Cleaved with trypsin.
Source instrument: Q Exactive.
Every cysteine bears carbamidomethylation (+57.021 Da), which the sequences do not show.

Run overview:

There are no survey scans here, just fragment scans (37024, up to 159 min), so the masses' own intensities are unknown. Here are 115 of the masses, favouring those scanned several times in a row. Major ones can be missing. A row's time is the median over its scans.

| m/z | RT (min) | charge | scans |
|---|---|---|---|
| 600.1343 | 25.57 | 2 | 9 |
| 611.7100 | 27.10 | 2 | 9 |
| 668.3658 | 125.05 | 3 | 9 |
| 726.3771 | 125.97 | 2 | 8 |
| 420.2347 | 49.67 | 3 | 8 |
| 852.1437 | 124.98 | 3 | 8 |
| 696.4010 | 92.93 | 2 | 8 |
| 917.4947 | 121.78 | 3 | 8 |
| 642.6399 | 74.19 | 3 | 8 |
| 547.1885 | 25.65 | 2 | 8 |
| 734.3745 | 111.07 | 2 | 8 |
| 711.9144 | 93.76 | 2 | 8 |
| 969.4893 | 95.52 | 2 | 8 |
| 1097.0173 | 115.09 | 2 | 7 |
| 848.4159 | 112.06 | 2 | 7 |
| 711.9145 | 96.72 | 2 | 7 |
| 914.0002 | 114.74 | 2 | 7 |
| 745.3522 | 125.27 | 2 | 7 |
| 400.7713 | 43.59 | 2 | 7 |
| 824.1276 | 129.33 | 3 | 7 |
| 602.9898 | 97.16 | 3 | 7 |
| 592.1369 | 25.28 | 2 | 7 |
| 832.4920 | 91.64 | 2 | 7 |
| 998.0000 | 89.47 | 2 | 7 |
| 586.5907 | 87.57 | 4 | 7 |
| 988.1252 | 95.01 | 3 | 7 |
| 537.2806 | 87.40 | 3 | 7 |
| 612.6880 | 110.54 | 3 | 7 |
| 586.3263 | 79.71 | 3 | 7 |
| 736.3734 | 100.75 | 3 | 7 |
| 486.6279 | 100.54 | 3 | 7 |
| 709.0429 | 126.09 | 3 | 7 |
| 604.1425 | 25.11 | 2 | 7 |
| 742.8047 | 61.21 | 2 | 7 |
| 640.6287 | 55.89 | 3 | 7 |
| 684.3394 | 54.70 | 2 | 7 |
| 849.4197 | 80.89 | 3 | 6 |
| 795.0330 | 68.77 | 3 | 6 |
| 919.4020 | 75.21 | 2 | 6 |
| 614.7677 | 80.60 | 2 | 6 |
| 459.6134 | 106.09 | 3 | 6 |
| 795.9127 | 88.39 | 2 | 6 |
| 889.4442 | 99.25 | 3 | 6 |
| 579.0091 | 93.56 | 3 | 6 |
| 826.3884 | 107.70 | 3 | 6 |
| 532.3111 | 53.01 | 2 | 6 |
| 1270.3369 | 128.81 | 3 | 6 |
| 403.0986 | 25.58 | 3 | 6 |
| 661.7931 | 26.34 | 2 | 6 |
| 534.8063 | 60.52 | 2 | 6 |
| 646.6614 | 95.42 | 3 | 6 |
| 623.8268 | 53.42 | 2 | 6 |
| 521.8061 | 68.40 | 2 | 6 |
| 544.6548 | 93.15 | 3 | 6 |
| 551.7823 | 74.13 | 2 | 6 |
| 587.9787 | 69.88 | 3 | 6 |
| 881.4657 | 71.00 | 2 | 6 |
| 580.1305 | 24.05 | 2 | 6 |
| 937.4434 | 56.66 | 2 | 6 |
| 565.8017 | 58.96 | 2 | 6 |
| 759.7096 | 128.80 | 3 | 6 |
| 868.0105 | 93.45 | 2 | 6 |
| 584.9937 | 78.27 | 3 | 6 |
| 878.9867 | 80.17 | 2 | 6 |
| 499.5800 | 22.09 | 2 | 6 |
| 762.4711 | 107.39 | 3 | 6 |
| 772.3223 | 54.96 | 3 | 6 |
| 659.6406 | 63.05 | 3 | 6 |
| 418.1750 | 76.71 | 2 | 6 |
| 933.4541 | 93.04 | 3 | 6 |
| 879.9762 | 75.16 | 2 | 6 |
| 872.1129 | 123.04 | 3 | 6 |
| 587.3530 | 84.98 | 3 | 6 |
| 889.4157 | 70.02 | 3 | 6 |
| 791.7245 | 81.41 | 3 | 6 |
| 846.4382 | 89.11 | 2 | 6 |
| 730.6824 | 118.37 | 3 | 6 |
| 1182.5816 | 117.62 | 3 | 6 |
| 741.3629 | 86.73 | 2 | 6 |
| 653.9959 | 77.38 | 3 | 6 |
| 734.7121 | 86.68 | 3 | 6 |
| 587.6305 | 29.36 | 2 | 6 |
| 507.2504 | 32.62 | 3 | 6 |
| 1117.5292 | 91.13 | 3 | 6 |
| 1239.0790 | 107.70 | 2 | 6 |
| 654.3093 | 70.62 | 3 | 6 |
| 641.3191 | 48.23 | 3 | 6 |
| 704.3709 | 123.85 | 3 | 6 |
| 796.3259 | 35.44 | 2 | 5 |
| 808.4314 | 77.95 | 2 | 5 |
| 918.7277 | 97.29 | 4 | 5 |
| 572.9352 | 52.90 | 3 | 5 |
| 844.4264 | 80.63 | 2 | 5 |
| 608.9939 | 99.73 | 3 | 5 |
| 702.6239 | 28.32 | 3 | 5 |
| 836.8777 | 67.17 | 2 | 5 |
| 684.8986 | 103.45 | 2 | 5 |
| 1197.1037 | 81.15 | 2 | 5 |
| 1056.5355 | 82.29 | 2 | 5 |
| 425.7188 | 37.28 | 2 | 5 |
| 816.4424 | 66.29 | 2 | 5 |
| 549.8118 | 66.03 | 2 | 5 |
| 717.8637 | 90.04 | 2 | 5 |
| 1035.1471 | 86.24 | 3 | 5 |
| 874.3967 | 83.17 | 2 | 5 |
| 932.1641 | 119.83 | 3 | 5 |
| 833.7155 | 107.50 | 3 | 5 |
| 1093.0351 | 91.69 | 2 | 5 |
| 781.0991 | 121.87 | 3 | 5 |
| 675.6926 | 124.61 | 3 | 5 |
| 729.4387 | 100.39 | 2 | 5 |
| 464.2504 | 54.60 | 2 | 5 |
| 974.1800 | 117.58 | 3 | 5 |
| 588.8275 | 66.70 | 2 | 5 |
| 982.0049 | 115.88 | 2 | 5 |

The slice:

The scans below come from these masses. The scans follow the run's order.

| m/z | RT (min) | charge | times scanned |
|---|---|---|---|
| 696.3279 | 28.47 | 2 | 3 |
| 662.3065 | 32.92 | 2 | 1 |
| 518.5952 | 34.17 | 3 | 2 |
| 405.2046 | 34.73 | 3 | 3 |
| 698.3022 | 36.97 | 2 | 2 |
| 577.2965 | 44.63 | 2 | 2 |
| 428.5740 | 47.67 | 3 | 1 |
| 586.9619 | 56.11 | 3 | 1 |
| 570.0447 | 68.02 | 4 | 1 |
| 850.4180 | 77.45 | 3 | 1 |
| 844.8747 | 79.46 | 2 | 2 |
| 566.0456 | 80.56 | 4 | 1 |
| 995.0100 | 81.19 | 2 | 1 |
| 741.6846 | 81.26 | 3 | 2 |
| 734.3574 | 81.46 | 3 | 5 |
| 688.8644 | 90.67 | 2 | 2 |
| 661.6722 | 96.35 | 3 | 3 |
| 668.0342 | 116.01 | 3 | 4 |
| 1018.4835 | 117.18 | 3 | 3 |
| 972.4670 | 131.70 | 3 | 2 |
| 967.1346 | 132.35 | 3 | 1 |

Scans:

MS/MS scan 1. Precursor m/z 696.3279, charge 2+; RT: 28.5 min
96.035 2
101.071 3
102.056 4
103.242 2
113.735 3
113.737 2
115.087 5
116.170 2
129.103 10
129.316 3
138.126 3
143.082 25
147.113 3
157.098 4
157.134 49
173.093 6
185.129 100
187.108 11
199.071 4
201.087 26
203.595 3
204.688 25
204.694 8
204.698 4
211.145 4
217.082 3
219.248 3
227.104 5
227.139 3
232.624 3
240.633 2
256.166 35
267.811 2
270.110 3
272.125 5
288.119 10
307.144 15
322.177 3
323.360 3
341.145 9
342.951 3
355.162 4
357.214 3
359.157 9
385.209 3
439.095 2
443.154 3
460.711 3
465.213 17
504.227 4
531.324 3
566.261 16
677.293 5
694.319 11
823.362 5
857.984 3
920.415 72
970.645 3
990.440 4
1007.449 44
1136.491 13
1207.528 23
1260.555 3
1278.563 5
Annotated peaks: 101.071 is imm. Q | 102.056 is imm. E | 115.087 is AA-CO internal | 129.103 is y1-H2O | 143.082 is AA internal | 147.113 is y1 | 157.134 is a2 | 173.093 is AE-CO internal | 185.129 is b2 | 199.071 is ES-H2O internal | 201.087 is AE internal | 217.082 is ES internal | 227.104 is PE internal | 256.166 is b3 | 270.110 is AES-H2O internal | 272.125 is AAE internal | 288.119 is AES internal | 307.144 is y2 | 341.145 is EQT-H2O internal | 355.162 is PEQ internal | 357.214 is a4 | 359.157 is EQT internal | 385.209 is b4 | 460.711 is y8++ | 465.213 is y4 | 504.227 is y9++ | 566.261 is y5 | 677.293 is y6-NH3 | 694.319 is y6 | 823.362 is y7 | 920.415 is y8 | 1007.449 is y9 | 1136.491 is y10 | 1207.528 is y11 | 1260.555 is y12-H2O | 1278.563 is y12
Proposed peptides:
1. IAAESPEQTGTCK (confidence 99%)

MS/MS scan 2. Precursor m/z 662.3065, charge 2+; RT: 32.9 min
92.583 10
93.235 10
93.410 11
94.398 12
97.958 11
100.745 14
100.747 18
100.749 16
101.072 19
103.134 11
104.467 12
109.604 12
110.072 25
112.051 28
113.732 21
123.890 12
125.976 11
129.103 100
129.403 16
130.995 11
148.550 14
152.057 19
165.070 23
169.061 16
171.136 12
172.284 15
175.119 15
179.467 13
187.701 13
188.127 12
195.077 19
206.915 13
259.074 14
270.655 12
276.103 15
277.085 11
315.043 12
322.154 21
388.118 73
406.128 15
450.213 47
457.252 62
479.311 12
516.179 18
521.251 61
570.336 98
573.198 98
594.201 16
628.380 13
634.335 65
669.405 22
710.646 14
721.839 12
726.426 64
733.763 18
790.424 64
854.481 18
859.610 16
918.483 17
Annotated peaks: 101.072 is imm. Q | 175.119 is y1 | 322.154 is y2 | 388.118 is b3-H2O | 406.128 is b3 | 450.213 is y3 | 457.252 is y4-CH4SO | 516.179 is b4-H2O | 521.251 is y4 | 570.336 is y5-CH4SO | 573.198 is b5-H2O | 634.335 is y5 | 669.405 is y6-CH4SO | 726.426 is y7-CH4SO | 790.424 is y7 | 854.481 is y8-CH4SO | 918.483 is y8
Proposed peptides:
1. EEM[Oxidation]QGVLAQM[Oxidation]R (confidence 95%)

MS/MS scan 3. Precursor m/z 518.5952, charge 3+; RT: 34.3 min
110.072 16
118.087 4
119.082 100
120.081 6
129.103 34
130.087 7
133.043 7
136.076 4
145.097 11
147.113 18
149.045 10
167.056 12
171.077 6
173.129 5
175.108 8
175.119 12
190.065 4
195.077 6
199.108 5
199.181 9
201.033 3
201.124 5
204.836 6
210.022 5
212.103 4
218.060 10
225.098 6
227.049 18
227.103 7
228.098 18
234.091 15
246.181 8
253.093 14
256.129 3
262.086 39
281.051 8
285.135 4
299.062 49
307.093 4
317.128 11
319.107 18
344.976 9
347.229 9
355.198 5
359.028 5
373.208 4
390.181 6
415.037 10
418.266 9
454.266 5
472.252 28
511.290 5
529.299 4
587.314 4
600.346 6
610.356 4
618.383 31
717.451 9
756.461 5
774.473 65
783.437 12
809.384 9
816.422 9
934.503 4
Annotated peaks: 110.072 is imm. H | 120.081 is imm. F | 175.119 is y1 | 195.077 is b2-NH3 | 212.103 is b2 | 472.252 is y4 | 600.346 is y5 | 816.422 is y7
Proposed peptides:
1. NPEIFHSEKPAER (confidence 90%)

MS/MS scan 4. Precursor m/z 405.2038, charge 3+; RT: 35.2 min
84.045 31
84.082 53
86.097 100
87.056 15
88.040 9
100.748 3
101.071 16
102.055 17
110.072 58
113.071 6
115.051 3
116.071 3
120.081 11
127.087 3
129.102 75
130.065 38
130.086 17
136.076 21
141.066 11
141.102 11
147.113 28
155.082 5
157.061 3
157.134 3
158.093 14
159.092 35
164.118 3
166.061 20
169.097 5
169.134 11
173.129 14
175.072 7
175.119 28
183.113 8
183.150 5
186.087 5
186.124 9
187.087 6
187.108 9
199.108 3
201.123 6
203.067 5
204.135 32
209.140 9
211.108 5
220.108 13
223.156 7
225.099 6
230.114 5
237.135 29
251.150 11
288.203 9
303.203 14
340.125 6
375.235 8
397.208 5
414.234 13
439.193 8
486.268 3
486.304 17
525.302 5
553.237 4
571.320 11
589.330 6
Annotated peaks: 84.045 is imm. Q-NH3 | 84.082 is imm. K-NH3 | 88.040 is imm. D | 101.071 is imm. Q | 110.072 is imm. H | 129.102 is y1-H2O | 130.086 is y1-NH3 | 147.113 is y1 | 159.092 is imm. W | 186.124 is y2-H2O | 187.108 is y2-NH3 | 204.135 is y2 | 209.140 is a2 | 237.135 is b2 | 303.203 is y3 | 340.125 is HSD internal | 414.234 is y4-NH3 | 439.193 is b4 | 571.320 is y6-H2O | 589.330 is y6
Proposed peptides:
1. VHSDWGTQVGK (confidence 99%)

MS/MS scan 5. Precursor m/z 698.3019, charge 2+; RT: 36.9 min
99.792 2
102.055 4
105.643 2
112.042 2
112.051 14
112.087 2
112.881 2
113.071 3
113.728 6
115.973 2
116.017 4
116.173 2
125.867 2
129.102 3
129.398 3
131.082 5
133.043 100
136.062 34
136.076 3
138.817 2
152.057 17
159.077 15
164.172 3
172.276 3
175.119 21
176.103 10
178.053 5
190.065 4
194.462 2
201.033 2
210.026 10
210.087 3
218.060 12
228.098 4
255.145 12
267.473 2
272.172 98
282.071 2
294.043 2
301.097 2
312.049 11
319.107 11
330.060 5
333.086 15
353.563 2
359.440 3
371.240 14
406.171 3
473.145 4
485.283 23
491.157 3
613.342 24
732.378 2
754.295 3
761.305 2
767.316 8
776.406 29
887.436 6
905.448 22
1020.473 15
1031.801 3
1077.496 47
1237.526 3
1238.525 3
Annotated peaks: 102.055 is imm. E | 112.087 is imm. R-NH3 | 131.082 is a2 | 133.043 is imm. C(cam) | 136.076 is imm. Y | 159.077 is b2 | 175.119 is y1 | 190.065 is GC-CO internal | 218.060 is GC internal | 255.145 is y2-NH3 | 272.172 is y2 | 301.097 is b3-H2O | 319.107 is b3 | 333.086 is CGD internal | 371.240 is y3 | 406.171 is YQN internal | 473.145 is b5-H2O | 485.283 is y4 | 491.157 is b5 | 613.342 is y5 | 776.406 is y6 | 887.436 is y7-H2O | 905.448 is y7 | 1020.473 is y8 | 1077.496 is y9 | 1237.526 is y10 | 1238.525 is y10 13C
Proposed peptides:
1. TGCGDEYQNVPR (confidence 99%)

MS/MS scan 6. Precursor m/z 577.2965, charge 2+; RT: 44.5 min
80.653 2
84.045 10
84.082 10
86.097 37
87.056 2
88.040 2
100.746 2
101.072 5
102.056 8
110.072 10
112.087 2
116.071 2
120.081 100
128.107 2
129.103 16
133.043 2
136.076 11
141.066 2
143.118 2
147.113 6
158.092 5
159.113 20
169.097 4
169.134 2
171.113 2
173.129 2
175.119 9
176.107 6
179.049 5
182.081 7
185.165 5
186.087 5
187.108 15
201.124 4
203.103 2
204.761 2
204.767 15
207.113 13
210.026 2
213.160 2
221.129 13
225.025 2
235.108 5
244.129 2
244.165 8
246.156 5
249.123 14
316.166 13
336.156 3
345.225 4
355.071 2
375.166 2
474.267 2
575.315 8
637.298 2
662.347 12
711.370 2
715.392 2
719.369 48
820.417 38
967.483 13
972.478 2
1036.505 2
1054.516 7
Annotated peaks: 84.045 is imm. E-H2O | 102.056 is imm. E | 112.087 is imm. R-NH3 | 120.081 is imm. F | 143.118 is VA-CO internal | 158.092 is y1-NH3 | 159.113 is a2 | 169.097 is b2-H2O | 171.113 is VA internal | 175.119 is y1 | 187.108 is b2 | 207.113 is SF-CO internal | 221.129 is FT-CO internal | 235.108 is SF internal | 246.156 is y2 | 249.123 is FT internal | 316.166 is b3-H2O | 336.156 is SFT internal | 345.225 is y3 | 474.267 is y4 | 575.315 is y5 | 662.347 is y6 | 719.369 is y7 | 820.417 is y8 | 967.483 is y9 | 1036.505 is y10-H2O | 1054.516 is y10
Proposed peptides:
1. VSFTGSTEVAR (confidence 99%)

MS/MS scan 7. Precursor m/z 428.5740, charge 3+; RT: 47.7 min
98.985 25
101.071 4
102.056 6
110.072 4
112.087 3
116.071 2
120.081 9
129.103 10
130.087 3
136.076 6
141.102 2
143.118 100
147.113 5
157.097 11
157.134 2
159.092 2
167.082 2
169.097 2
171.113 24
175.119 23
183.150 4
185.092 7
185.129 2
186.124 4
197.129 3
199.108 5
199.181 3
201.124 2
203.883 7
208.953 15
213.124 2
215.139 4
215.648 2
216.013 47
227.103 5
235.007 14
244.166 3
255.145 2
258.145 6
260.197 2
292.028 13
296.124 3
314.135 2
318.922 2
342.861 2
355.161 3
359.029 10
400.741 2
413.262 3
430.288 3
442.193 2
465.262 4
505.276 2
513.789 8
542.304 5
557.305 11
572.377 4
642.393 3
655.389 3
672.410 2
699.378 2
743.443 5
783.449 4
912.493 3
Annotated peaks: 101.071 is imm. Q | 102.056 is imm. E | 112.087 is imm. R-NH3 | 143.118 is a2 | 157.097 is SP-CO internal | 167.082 is SP-H2O internal | 171.113 is b2 | 175.119 is y1 | 185.092 is SP internal | 199.108 is PE-CO internal | 201.124 is IS internal | 215.648 is y3++ | 227.103 is PE internal | 258.145 is b3 | 296.124 is SPE-H2O internal | 314.135 is SPE internal | 342.861 is y8+++ | 355.161 is PEQ internal | 400.741 is y6++ | 413.262 is y3-NH3 | 430.288 is y3 | 442.193 is SPEQ internal | 465.262 is y7++ | 505.276 is y8-NH3++ | 513.789 is y8++ | 542.304 is y4-NH3 | 557.305 is y9++ | 655.389 is y5-NH3 | 672.410 is y5 | 783.449 is y6-NH3 | 912.493 is y7-NH3
Proposed peptides:
1. GISPEQLEVRR (confidence 99%)

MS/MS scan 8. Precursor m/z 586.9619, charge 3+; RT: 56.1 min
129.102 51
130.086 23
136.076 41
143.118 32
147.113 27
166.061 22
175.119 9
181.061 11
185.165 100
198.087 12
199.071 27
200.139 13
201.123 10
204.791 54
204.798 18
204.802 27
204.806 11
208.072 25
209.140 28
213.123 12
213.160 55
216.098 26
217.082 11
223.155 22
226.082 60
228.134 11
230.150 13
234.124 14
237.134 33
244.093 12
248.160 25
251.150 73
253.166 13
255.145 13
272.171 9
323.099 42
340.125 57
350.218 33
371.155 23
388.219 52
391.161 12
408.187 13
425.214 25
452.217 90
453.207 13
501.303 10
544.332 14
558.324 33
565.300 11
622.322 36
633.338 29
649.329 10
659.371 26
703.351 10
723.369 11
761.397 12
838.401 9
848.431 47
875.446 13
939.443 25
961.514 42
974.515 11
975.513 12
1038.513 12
Annotated peaks: 129.102 is y1-H2O | 130.086 is y1-NH3 | 147.113 is y1 | 216.098 is a2 | 226.082 is b2-H2O | 228.134 is GIG internal | 230.150 is y2-H2O | 244.093 is b2 | 248.160 is y2 | 340.125 is b3-H2O | 350.218 is LHV internal | 388.219 is y4-CH4SO | 452.217 is y4 | 453.207 is b4-H2O | 501.303 is y5-CH4SO | 558.324 is y6-CH4SO | 565.300 is y5 | 622.322 is y6 | 659.371 is y7-CH4SO | 703.351 is b6-H2O | 723.369 is y7 | 838.401 is y8 | 875.446 is y9-CH4SO | 939.443 is y9 | 974.515 is y10-CH4SO | 975.513 is y10-CH4SO 13C | 1038.513 is y10
Proposed peptides:
1. ENNILHVTDTGIGM[Oxidation]TK (confidence 99%)
Another precursor seems to contribute: LVLSQACLAAK (2+, m/z 587.34): 213.160 is b2 | 633.338 is y6 | 761.397 is y7 | 848.431 is y8 | 961.514 is y9

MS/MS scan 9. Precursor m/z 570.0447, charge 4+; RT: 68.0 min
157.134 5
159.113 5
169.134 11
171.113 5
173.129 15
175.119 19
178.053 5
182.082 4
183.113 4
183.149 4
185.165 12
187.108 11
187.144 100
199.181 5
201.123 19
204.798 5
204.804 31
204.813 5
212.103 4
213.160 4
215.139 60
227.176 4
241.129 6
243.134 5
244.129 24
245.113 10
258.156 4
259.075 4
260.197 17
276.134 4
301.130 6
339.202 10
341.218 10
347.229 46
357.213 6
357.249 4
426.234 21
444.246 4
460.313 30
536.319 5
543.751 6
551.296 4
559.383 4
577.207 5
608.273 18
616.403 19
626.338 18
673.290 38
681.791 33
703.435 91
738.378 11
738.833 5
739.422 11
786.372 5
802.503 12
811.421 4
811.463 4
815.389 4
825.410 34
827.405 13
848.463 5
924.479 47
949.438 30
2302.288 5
Annotated peaks: 241.129 is b2-NH3 | 244.129 is VSG internal | 258.156 is b2 | 260.197 is y2 | 347.229 is y3 | 357.213 is IVSG internal | 460.313 is y4 | 543.751 is b9++ | 559.383 is y5 | 577.207 is YHEM[Oxidation] internal | 608.273 is b10++ | 616.403 is y6 | 673.290 is b6 | 681.791 is b11++ | 703.435 is y7 | 786.372 is b7 | 802.503 is y8 | 949.438 is b8
Proposed peptides:
1. TREGNDLYHEM[Oxidation]IVSGVISLK (confidence 99%)

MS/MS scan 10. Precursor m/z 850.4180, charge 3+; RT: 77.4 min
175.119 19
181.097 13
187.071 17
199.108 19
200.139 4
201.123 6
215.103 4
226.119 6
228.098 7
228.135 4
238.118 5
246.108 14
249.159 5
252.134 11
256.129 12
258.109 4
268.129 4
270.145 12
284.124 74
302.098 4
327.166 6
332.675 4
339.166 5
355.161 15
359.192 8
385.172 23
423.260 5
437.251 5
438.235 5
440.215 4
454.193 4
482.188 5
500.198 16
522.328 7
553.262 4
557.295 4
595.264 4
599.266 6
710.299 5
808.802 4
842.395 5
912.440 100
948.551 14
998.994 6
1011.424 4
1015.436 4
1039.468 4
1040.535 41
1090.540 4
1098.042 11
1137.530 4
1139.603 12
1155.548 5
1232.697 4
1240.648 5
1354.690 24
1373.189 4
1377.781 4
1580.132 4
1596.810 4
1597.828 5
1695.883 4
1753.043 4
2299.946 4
Annotated peaks: 175.119 is y1 | 181.097 is PT-H2O internal | 187.071 is b2 | 199.108 is PT internal | 200.139 is LN-CO internal | 201.123 is TV internal | 215.103 is DV internal | 228.135 is LN internal | 252.134 is APT-H2O internal | 256.129 is a3 | 270.145 is APT internal | 284.124 is b3 | 302.098 is ADD internal | 327.166 is a4 | 355.161 is b4 | 385.172 is PTAD internal | 437.251 is y3 | 438.235 is PAPTA internal | 500.198 is PTADD internal | 553.262 is b6 | 599.266 is PTADDV internal | 912.440 is y7 | 998.994 is y17++ | 1040.535 is y8 | 1098.042 is y19++ | 1139.603 is y9 | 1240.648 is y10 | 1354.690 is y11 | 1596.810 is y13 | 1695.883 is y14
Proposed peptides:
1. DAPAPTADDVELNTVKPFCAYVR (confidence 99%)

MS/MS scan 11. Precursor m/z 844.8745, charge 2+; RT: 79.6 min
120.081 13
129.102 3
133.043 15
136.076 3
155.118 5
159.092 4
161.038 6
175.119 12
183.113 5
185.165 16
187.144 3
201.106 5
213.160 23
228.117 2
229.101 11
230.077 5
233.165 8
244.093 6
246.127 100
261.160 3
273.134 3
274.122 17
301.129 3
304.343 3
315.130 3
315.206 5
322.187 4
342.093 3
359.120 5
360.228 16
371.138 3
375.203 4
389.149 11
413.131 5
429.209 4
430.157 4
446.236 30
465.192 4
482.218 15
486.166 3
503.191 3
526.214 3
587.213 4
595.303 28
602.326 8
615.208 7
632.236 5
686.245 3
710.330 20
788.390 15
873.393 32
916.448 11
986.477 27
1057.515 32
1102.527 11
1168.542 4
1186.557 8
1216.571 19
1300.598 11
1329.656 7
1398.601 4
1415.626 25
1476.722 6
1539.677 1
Annotated peaks: 120.081 is imm. F | 133.043 is a1 | 136.076 is imm. Y | 175.119 is y1 | 230.077 is DN internal | 244.093 is NE internal | 246.127 is a2 | 274.122 is b2 | 315.130 is NEA internal | 322.187 is y2 | 359.120 is DNE internal | 371.138 is b3-H2O | 389.149 is b3 | 430.157 is DNEA internal | 465.192 is y3-NH3 | 482.218 is y3 | 486.166 is b4-NH3 | 503.191 is b4 | 595.303 is y4 | 615.208 is b5-NH3 | 632.236 is b5 | 686.245 is b6-NH3 | 710.330 is y5 | 873.393 is y6 | 986.477 is y7 | 1057.515 is y8 | 1168.542 is y9-H2O | 1186.557 is y9 | 1300.598 is y10 | 1398.601 is y11-NH3 | 1415.626 is y11
Proposed peptides:
1. CIDNEALYDICFR (confidence 99%)

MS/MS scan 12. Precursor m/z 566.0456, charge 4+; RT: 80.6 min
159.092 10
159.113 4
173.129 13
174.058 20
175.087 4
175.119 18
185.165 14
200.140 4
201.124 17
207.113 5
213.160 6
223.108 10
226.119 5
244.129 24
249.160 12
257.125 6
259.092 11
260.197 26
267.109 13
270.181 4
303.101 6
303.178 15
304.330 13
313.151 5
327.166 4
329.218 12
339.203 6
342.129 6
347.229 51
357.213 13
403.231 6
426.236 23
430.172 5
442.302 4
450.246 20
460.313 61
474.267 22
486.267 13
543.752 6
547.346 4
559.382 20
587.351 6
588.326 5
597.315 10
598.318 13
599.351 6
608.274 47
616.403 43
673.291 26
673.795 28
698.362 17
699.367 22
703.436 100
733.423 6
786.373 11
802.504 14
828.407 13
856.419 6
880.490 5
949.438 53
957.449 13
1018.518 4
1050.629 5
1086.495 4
Relative to scan 9, this peptide measures about 16.00 Da lighter. Recurring here: that scan's b10++, y2, y3, y4, y5, y6, y7 and y8. Shifted by that mass, divided by the ion's charge: that scan's b11++ to 673.795.
Annotated peaks: 173.129 is IS-CO internal | 185.165 is IV-CO internal | 201.124 is IS internal | 213.160 is IV internal | 226.119 is VSG-H2O internal | 244.129 is VSG internal | 260.197 is y2 | 267.109 is HE internal | 270.181 is GVI internal | 329.218 is y3-H2O | 347.229 is y3 | 357.213 is IVSG internal | 430.172 is YHE internal | 442.302 is y4-H2O | 460.313 is y4 | 543.752 is b9++ | 559.382 is y5 | 608.274 is b10++ | 616.403 is y6 | 673.291 is b6 | 673.795 is b11++ | 703.436 is y7 | 786.373 is b7 | 802.504 is y8 | 949.438 is b8 | 1086.495 is b9
Proposed peptides:
1. TREGNDLYHEMIVSGVISLK (confidence 99%)

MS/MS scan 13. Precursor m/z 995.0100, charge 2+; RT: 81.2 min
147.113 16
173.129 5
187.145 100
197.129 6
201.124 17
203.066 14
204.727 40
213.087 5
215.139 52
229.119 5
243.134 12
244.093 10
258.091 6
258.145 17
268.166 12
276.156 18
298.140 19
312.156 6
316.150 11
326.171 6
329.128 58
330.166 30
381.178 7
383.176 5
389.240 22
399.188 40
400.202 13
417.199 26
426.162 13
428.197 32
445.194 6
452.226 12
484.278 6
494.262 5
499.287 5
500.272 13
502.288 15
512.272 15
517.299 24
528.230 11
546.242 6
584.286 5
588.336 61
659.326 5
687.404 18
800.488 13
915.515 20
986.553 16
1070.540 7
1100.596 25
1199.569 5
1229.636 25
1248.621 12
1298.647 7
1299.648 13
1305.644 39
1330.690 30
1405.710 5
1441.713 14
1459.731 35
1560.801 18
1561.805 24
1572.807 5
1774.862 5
Annotated peaks: 147.113 is y1 | 173.129 is SL-CO internal | 187.145 is a2 | 197.129 is b2-H2O | 201.124 is SL internal | 203.066 is DS internal | 215.139 is b2 | 229.119 is ID internal | 243.134 is LE internal | 244.093 is EN internal | 258.145 is y2-H2O | 276.156 is y2 | 298.140 is IDS-H2O internal | 312.156 is b3-H2O | 316.150 is IDS internal | 330.166 is b3 | 389.240 is y3 | 399.188 is b4-H2O | 417.199 is b4 | 445.194 is DSLE internal | 499.287 is y4-H2O | 500.272 is y4-NH3 | 512.272 is b5-H2O | 517.299 is y4 | 588.336 is y5 | 659.326 is b6 | 687.404 is y6 | 800.488 is y7 | 915.515 is y8 | 986.553 is y9 | 1100.596 is y10 | 1229.636 is y11 | 1330.690 is y12 | 1441.713 is y13-H2O | 1459.731 is y13 | 1572.807 is y14 | 1774.862 is y16
Proposed peptides:
1. TIDSLETENADLVAQIEK (confidence 99%)

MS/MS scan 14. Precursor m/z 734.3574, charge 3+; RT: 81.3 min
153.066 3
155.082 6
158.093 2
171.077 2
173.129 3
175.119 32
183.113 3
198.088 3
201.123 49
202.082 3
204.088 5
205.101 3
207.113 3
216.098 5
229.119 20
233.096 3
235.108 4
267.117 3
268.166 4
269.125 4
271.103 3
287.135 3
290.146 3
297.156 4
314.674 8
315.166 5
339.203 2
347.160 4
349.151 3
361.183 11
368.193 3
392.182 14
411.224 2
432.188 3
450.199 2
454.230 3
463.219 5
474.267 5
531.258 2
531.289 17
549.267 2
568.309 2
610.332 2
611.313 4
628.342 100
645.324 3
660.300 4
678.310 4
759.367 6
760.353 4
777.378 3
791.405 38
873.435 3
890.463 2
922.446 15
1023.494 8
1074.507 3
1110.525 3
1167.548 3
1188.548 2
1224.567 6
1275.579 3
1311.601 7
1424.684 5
Annotated peaks: 155.082 is PG internal | 158.093 is y1-NH3 | 175.119 is y1 | 198.088 is NT-H2O internal | 201.123 is a2 | 202.082 is SGG internal | 205.101 is TM-CO internal | 207.113 is YA-CO internal | 216.098 is NT internal | 229.119 is b2 | 233.096 is TM internal | 235.108 is YA internal | 268.166 is PGI internal | 269.125 is ANT-H2O internal | 287.135 is ANT internal | 290.146 is y2 | 297.156 is NTV-H2O internal | 314.674 is y6++ | 315.166 is NTV internal | 339.203 is PGIA internal | 349.151 is YAN internal | 361.183 is y3 | 392.182 is b3 | 450.199 is YANT internal | 454.230 is PGIAD internal | 463.219 is b4 | 474.267 is y4 | 531.289 is y5 | 610.332 is y6-H2O | 611.313 is y6-NH3 | 628.342 is y6 | 660.300 is b6-H2O | 678.310 is b6 | 759.367 is b7-H2O | 760.353 is b7-NH3 | 777.378 is b7 | 791.405 is y7 | 873.435 is b8-NH3 | 890.463 is b8 | 922.446 is y8 | 1023.494 is y9 | 1074.507 is b11-NH3 | 1110.525 is y10 | 1167.548 is y11 | 1224.567 is y12 | 1311.601 is y13 | 1424.684 is y14
Proposed peptides:
1. DLYANTVLSGGSTMYPGIADR (confidence 99%)

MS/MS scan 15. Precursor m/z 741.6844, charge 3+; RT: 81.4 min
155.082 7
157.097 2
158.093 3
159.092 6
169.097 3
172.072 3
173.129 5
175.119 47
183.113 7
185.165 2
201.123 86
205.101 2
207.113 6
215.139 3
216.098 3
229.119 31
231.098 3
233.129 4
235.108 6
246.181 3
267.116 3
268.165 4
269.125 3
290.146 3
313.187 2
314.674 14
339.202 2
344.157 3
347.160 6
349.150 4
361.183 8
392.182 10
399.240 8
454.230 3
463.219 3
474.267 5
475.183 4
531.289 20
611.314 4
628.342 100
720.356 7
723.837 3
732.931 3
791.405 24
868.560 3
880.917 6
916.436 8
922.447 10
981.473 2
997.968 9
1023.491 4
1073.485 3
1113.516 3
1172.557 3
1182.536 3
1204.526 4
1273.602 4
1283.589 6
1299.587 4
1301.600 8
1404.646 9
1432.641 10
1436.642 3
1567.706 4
Annotated peaks: no ion series assigned
Proposed peptides: none found

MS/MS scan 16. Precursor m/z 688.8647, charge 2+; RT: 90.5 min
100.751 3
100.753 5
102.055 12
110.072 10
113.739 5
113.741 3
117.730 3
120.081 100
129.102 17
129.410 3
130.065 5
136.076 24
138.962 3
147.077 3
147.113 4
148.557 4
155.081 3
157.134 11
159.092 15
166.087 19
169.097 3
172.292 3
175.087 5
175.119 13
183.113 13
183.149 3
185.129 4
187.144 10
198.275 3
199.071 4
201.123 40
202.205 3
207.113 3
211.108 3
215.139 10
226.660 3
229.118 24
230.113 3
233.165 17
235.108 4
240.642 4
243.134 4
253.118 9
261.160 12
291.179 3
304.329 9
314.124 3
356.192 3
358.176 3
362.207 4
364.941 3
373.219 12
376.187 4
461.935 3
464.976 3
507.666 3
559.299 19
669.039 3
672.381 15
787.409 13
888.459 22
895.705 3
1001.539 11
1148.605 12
Annotated peaks: no ion series assigned
Proposed peptides: none found

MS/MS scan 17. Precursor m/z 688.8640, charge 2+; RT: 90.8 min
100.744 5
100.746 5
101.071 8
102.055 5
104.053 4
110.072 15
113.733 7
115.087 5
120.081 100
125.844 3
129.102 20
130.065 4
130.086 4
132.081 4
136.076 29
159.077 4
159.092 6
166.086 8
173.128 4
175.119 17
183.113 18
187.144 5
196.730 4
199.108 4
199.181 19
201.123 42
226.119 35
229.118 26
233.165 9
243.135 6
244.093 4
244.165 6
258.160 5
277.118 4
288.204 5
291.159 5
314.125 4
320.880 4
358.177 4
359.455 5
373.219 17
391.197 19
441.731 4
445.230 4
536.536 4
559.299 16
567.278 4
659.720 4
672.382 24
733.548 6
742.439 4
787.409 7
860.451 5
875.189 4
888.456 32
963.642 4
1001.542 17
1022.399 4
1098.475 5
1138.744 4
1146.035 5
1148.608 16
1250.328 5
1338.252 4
Annotated peaks: no ion series assigned
Proposed peptides: no peptide assigned

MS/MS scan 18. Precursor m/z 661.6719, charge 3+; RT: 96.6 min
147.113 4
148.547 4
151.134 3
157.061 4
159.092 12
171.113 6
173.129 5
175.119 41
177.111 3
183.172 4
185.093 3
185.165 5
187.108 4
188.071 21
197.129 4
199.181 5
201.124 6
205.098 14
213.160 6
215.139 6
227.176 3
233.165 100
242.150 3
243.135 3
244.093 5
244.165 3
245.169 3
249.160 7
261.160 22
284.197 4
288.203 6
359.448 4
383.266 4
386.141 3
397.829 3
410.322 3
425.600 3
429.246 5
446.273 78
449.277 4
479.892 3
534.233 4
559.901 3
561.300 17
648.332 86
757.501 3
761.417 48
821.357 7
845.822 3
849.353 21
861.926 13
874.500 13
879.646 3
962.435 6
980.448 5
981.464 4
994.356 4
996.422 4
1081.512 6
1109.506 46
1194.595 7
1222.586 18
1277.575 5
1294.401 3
Annotated peaks: 159.092 is imm. W | 173.129 is LS-CO internal | 175.119 is y1 | 197.129 is TL-H2O internal | 199.181 is LL-CO internal | 201.124 is LS internal | 215.139 is TL internal | 227.176 is LL internal | 233.165 is a2 | 243.135 is EL internal | 261.160 is b2 | 288.203 is y2 | 429.246 is y4-NH3 | 446.273 is y4 | 534.233 is FDRD internal | 561.300 is y5 | 648.332 is y6 | 761.417 is y7 | 861.926 is y14++ | 874.500 is y8 | 1081.512 is a8 | 1109.506 is b8 | 1194.595 is a9 | 1222.586 is b9
Proposed peptides:
1. FIFDRDWELLSDGTLR (confidence 99%)

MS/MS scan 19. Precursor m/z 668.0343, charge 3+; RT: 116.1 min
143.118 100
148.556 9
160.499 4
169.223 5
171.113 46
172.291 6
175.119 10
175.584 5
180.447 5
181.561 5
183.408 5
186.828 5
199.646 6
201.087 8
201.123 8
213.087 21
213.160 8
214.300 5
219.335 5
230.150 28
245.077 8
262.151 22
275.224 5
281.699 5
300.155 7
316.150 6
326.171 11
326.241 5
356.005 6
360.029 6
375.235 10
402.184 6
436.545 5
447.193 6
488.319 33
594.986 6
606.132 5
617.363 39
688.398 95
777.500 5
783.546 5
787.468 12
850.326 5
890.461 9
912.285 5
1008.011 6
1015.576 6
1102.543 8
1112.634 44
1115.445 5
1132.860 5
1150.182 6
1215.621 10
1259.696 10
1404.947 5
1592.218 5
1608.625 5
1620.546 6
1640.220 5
Annotated peaks: 143.118 is a2 | 171.113 is b2 | 175.119 is y1 | 201.087 is AE internal | 201.123 is VT internal | 213.087 is PD internal | 213.160 is LV internal | 230.150 is TK internal | 245.077 is ED internal | 262.151 is y2 | 300.155 is b3 | 316.150 is DVT internal | 326.171 is PDL internal | 375.235 is y3 | 488.319 is y4 | 617.363 is y5 | 688.398 is y6 | 787.468 is y7 | 890.461 is b8 | 1015.576 is y9 | 1102.543 is b10 | 1112.634 is y10 | 1215.621 is b11 | 1259.696 is y11
Proposed peptides:
1. GLEDVTKFPDLVAELLSR (confidence 99%)

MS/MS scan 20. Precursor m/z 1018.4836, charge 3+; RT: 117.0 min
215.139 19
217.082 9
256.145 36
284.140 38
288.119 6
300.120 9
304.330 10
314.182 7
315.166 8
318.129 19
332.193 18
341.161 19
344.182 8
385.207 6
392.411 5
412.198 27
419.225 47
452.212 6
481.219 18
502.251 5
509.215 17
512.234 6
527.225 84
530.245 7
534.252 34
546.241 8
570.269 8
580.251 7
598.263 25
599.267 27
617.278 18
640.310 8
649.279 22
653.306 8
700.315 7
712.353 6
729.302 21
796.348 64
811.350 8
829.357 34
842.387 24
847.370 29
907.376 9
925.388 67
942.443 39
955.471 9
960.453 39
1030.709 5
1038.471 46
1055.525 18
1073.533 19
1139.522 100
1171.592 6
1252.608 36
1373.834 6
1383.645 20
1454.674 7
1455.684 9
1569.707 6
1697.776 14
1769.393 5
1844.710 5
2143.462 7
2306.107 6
Annotated peaks: 215.139 is TL internal | 217.082 is b2 | 256.145 is PW-CO internal | 284.140 is PW internal | 288.119 is DAT internal | 300.120 is b3-H2O | 314.182 is y3-H2O | 315.166 is y3-NH3 | 318.129 is b3 | 332.193 is y3 | 341.161 is PWG internal | 344.182 is TEI internal | 412.198 is PWGA internal | 419.225 is y4 | 527.225 is PWGAD internal | 534.252 is y5 | 546.241 is b5 | 570.269 is y10++ | 598.263 is PWGADA internal | 599.267 is b6-H2O | 617.278 is b6 | 649.279 is y6 | 700.315 is b7-H2O | 796.348 is y7 | 829.357 is b8-H2O | 847.370 is b8 | 907.376 is y8-H2O | 925.388 is y8 | 960.453 is b9 | 1038.471 is y9 | 1055.525 is b10-H2O | 1073.533 is b10 | 1139.522 is y10 | 1252.608 is y11 | 1383.645 is y12 | 1454.674 is y13 | 1455.684 is y13 13C | 1569.707 is y14 | 1697.776 is y16
Proposed peptides:
1. TDTLDATEIIPWGADAMITLEFDDSQGK (confidence 99%)

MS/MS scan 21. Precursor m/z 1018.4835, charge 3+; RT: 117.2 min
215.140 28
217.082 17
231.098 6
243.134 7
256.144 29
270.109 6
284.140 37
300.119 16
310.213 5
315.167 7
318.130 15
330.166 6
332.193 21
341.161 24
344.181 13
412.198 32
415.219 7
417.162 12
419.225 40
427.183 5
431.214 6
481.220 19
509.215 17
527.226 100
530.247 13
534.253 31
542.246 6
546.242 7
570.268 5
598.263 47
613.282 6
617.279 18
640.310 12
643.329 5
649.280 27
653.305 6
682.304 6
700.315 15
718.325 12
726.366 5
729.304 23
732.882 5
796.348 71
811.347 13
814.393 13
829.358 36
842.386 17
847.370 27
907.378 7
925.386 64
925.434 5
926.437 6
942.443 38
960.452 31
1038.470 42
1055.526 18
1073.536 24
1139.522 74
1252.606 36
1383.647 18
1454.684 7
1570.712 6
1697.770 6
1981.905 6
The same precursor as scan 20 and at about the same time. Recurring here: that scan's y8, y9, y10, y10++, y11, y12, y13 and y16.
Annotated peaks: 215.140 is TL internal | 217.082 is b2 | 231.098 is TE internal | 243.134 is EI internal | 256.144 is PW-CO internal | 284.140 is PW internal | 300.119 is b3-H2O | 315.167 is y3-NH3 | 318.130 is b3 | 330.166 is DTL internal | 332.193 is y3 | 341.161 is PWG internal | 344.181 is TEI internal | 412.198 is PWGA internal | 415.219 is ATEI internal | 417.162 is DATE internal | 419.225 is y4 | 431.214 is b4 | 527.226 is PWGAD internal | 534.253 is y5 | 546.242 is b5 | 570.268 is y10++ | 598.263 is PWGADA internal | 617.279 is b6 | 649.280 is y6 | 700.315 is b7-H2O | 718.325 is b7 | 796.348 is y7 | 829.358 is b8-H2O | 847.370 is b8 | 907.378 is y8-H2O | 925.386 is y8 | 960.452 is b9 | 1038.470 is y9 | 1055.526 is b10-H2O | 1073.536 is b10 | 1139.522 is y10 | 1252.606 is y11 | 1383.647 is y12 | 1454.684 is y13 | 1697.770 is y16
Proposed peptides:
1. TDTLDATEIIPWGADAMITLEFDDSQGK (confidence 99%)

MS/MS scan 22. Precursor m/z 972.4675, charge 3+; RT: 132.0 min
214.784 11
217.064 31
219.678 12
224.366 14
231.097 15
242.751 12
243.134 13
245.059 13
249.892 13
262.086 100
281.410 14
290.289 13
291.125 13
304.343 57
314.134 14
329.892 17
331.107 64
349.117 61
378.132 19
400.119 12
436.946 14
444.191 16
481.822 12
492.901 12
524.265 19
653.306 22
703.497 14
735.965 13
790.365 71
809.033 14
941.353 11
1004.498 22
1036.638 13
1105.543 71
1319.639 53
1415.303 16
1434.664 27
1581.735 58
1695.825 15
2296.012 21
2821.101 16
Annotated peaks: 231.097 is TE internal | 243.134 is EL internal | 245.059 is b2-NH3 | 262.086 is b2 | 331.107 is b3-H2O | 349.117 is b3 | 378.132 is FDD internal | 444.191 is b4-H2O | 524.265 is y4 | 653.306 is y5 | 790.365 is y6 | 1004.498 is y8 | 1105.543 is y9 | 1319.639 is y11 | 1434.664 is y12 | 1581.735 is y13
Proposed peptides:
1. M[Oxidation]NSLTTELVESLFDDVTTIHEAFMR (confidence 90%)

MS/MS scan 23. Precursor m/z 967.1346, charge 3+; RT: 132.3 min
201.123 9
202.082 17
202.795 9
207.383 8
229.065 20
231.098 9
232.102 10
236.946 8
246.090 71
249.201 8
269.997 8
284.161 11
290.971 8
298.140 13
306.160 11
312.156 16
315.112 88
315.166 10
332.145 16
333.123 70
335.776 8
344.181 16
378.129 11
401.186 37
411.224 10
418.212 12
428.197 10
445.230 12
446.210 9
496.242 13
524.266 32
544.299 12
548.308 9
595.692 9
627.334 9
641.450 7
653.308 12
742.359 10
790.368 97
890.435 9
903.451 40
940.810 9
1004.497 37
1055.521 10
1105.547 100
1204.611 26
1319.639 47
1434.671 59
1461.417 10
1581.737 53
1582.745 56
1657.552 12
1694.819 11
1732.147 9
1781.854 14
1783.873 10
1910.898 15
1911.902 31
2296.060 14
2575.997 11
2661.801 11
Against scan 22, the neutral mass is about 16.00 Da lighter. Shared peaks include that scan's y4, y5, y6, y8, y9, y11, y12 and y13. Shifted by that mass: that scan's b2 to 246.090, b3 to 333.123.
Annotated peaks: 201.123 is SL internal | 202.082 is NS internal | 229.065 is b2-NH3 | 231.098 is TE internal | 246.090 is b2 | 306.160 is y2 | 315.112 is b3-H2O | 315.166 is NSL internal | 332.145 is TTE internal | 333.123 is b3 | 344.181 is TEL internal | 378.129 is FDD internal | 418.212 is a4 | 428.197 is b4-H2O | 445.230 is LTTE internal | 446.210 is b4 | 524.266 is y4 | 653.308 is y5 | 790.368 is y6 | 890.435 is b8 | 903.451 is y7 | 1004.497 is y8 | 1105.547 is y9 | 1204.611 is y10 | 1319.639 is y11 | 1434.671 is y12 | 1581.737 is y13 | 1582.745 is y13 13C | 1694.819 is y14 | 1781.854 is y15 | 1910.898 is y16 | 1911.902 is y16 13C
Proposed peptides:
1. MNSLTTELVESLFDDVTTIHEAFMR (confidence 99%)

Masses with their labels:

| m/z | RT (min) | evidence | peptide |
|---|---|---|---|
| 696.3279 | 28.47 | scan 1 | IAAESPEQTGTCK |
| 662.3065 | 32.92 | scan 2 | EEM[Oxidation]QGVLAQM[Oxidation]R |
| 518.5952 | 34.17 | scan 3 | NPEIFHSEKPAER |
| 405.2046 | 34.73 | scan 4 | VHSDWGTQVGK |
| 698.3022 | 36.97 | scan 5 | TGCGDEYQNVPR |
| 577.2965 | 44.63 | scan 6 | VSFTGSTEVAR |
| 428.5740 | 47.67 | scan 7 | GISPEQLEVRR |
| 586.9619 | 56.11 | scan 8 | ENNILHVTDTGIGM[Oxidation]TK |
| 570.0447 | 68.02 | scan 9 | TREGNDLYHEM[Oxidation]IVSGVISLK |
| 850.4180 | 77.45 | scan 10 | DAPAPTADDVELNTVKPFCAYVR |
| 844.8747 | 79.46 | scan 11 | CIDNEALYDICFR |
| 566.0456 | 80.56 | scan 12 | TREGNDLYHEMIVSGVISLK |
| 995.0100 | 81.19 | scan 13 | TIDSLETENADLVAQIEK |
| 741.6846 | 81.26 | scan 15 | unknown |
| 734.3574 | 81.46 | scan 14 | DLYANTVLSGGSTMYPGIADR |
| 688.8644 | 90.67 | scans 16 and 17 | unknown |
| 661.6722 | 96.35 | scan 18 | FIFDRDWELLSDGTLR |
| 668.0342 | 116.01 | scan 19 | GLEDVTKFPDLVAELLSR |
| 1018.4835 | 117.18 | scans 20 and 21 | TDTLDATEIIPWGADAMITLEFDDSQGK |
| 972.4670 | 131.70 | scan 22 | M[Oxidation]NSLTTELVESLFDDVTTIHEAFMR |
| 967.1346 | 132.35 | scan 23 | MNSLTTELVESLFDDVTTIHEAFMR |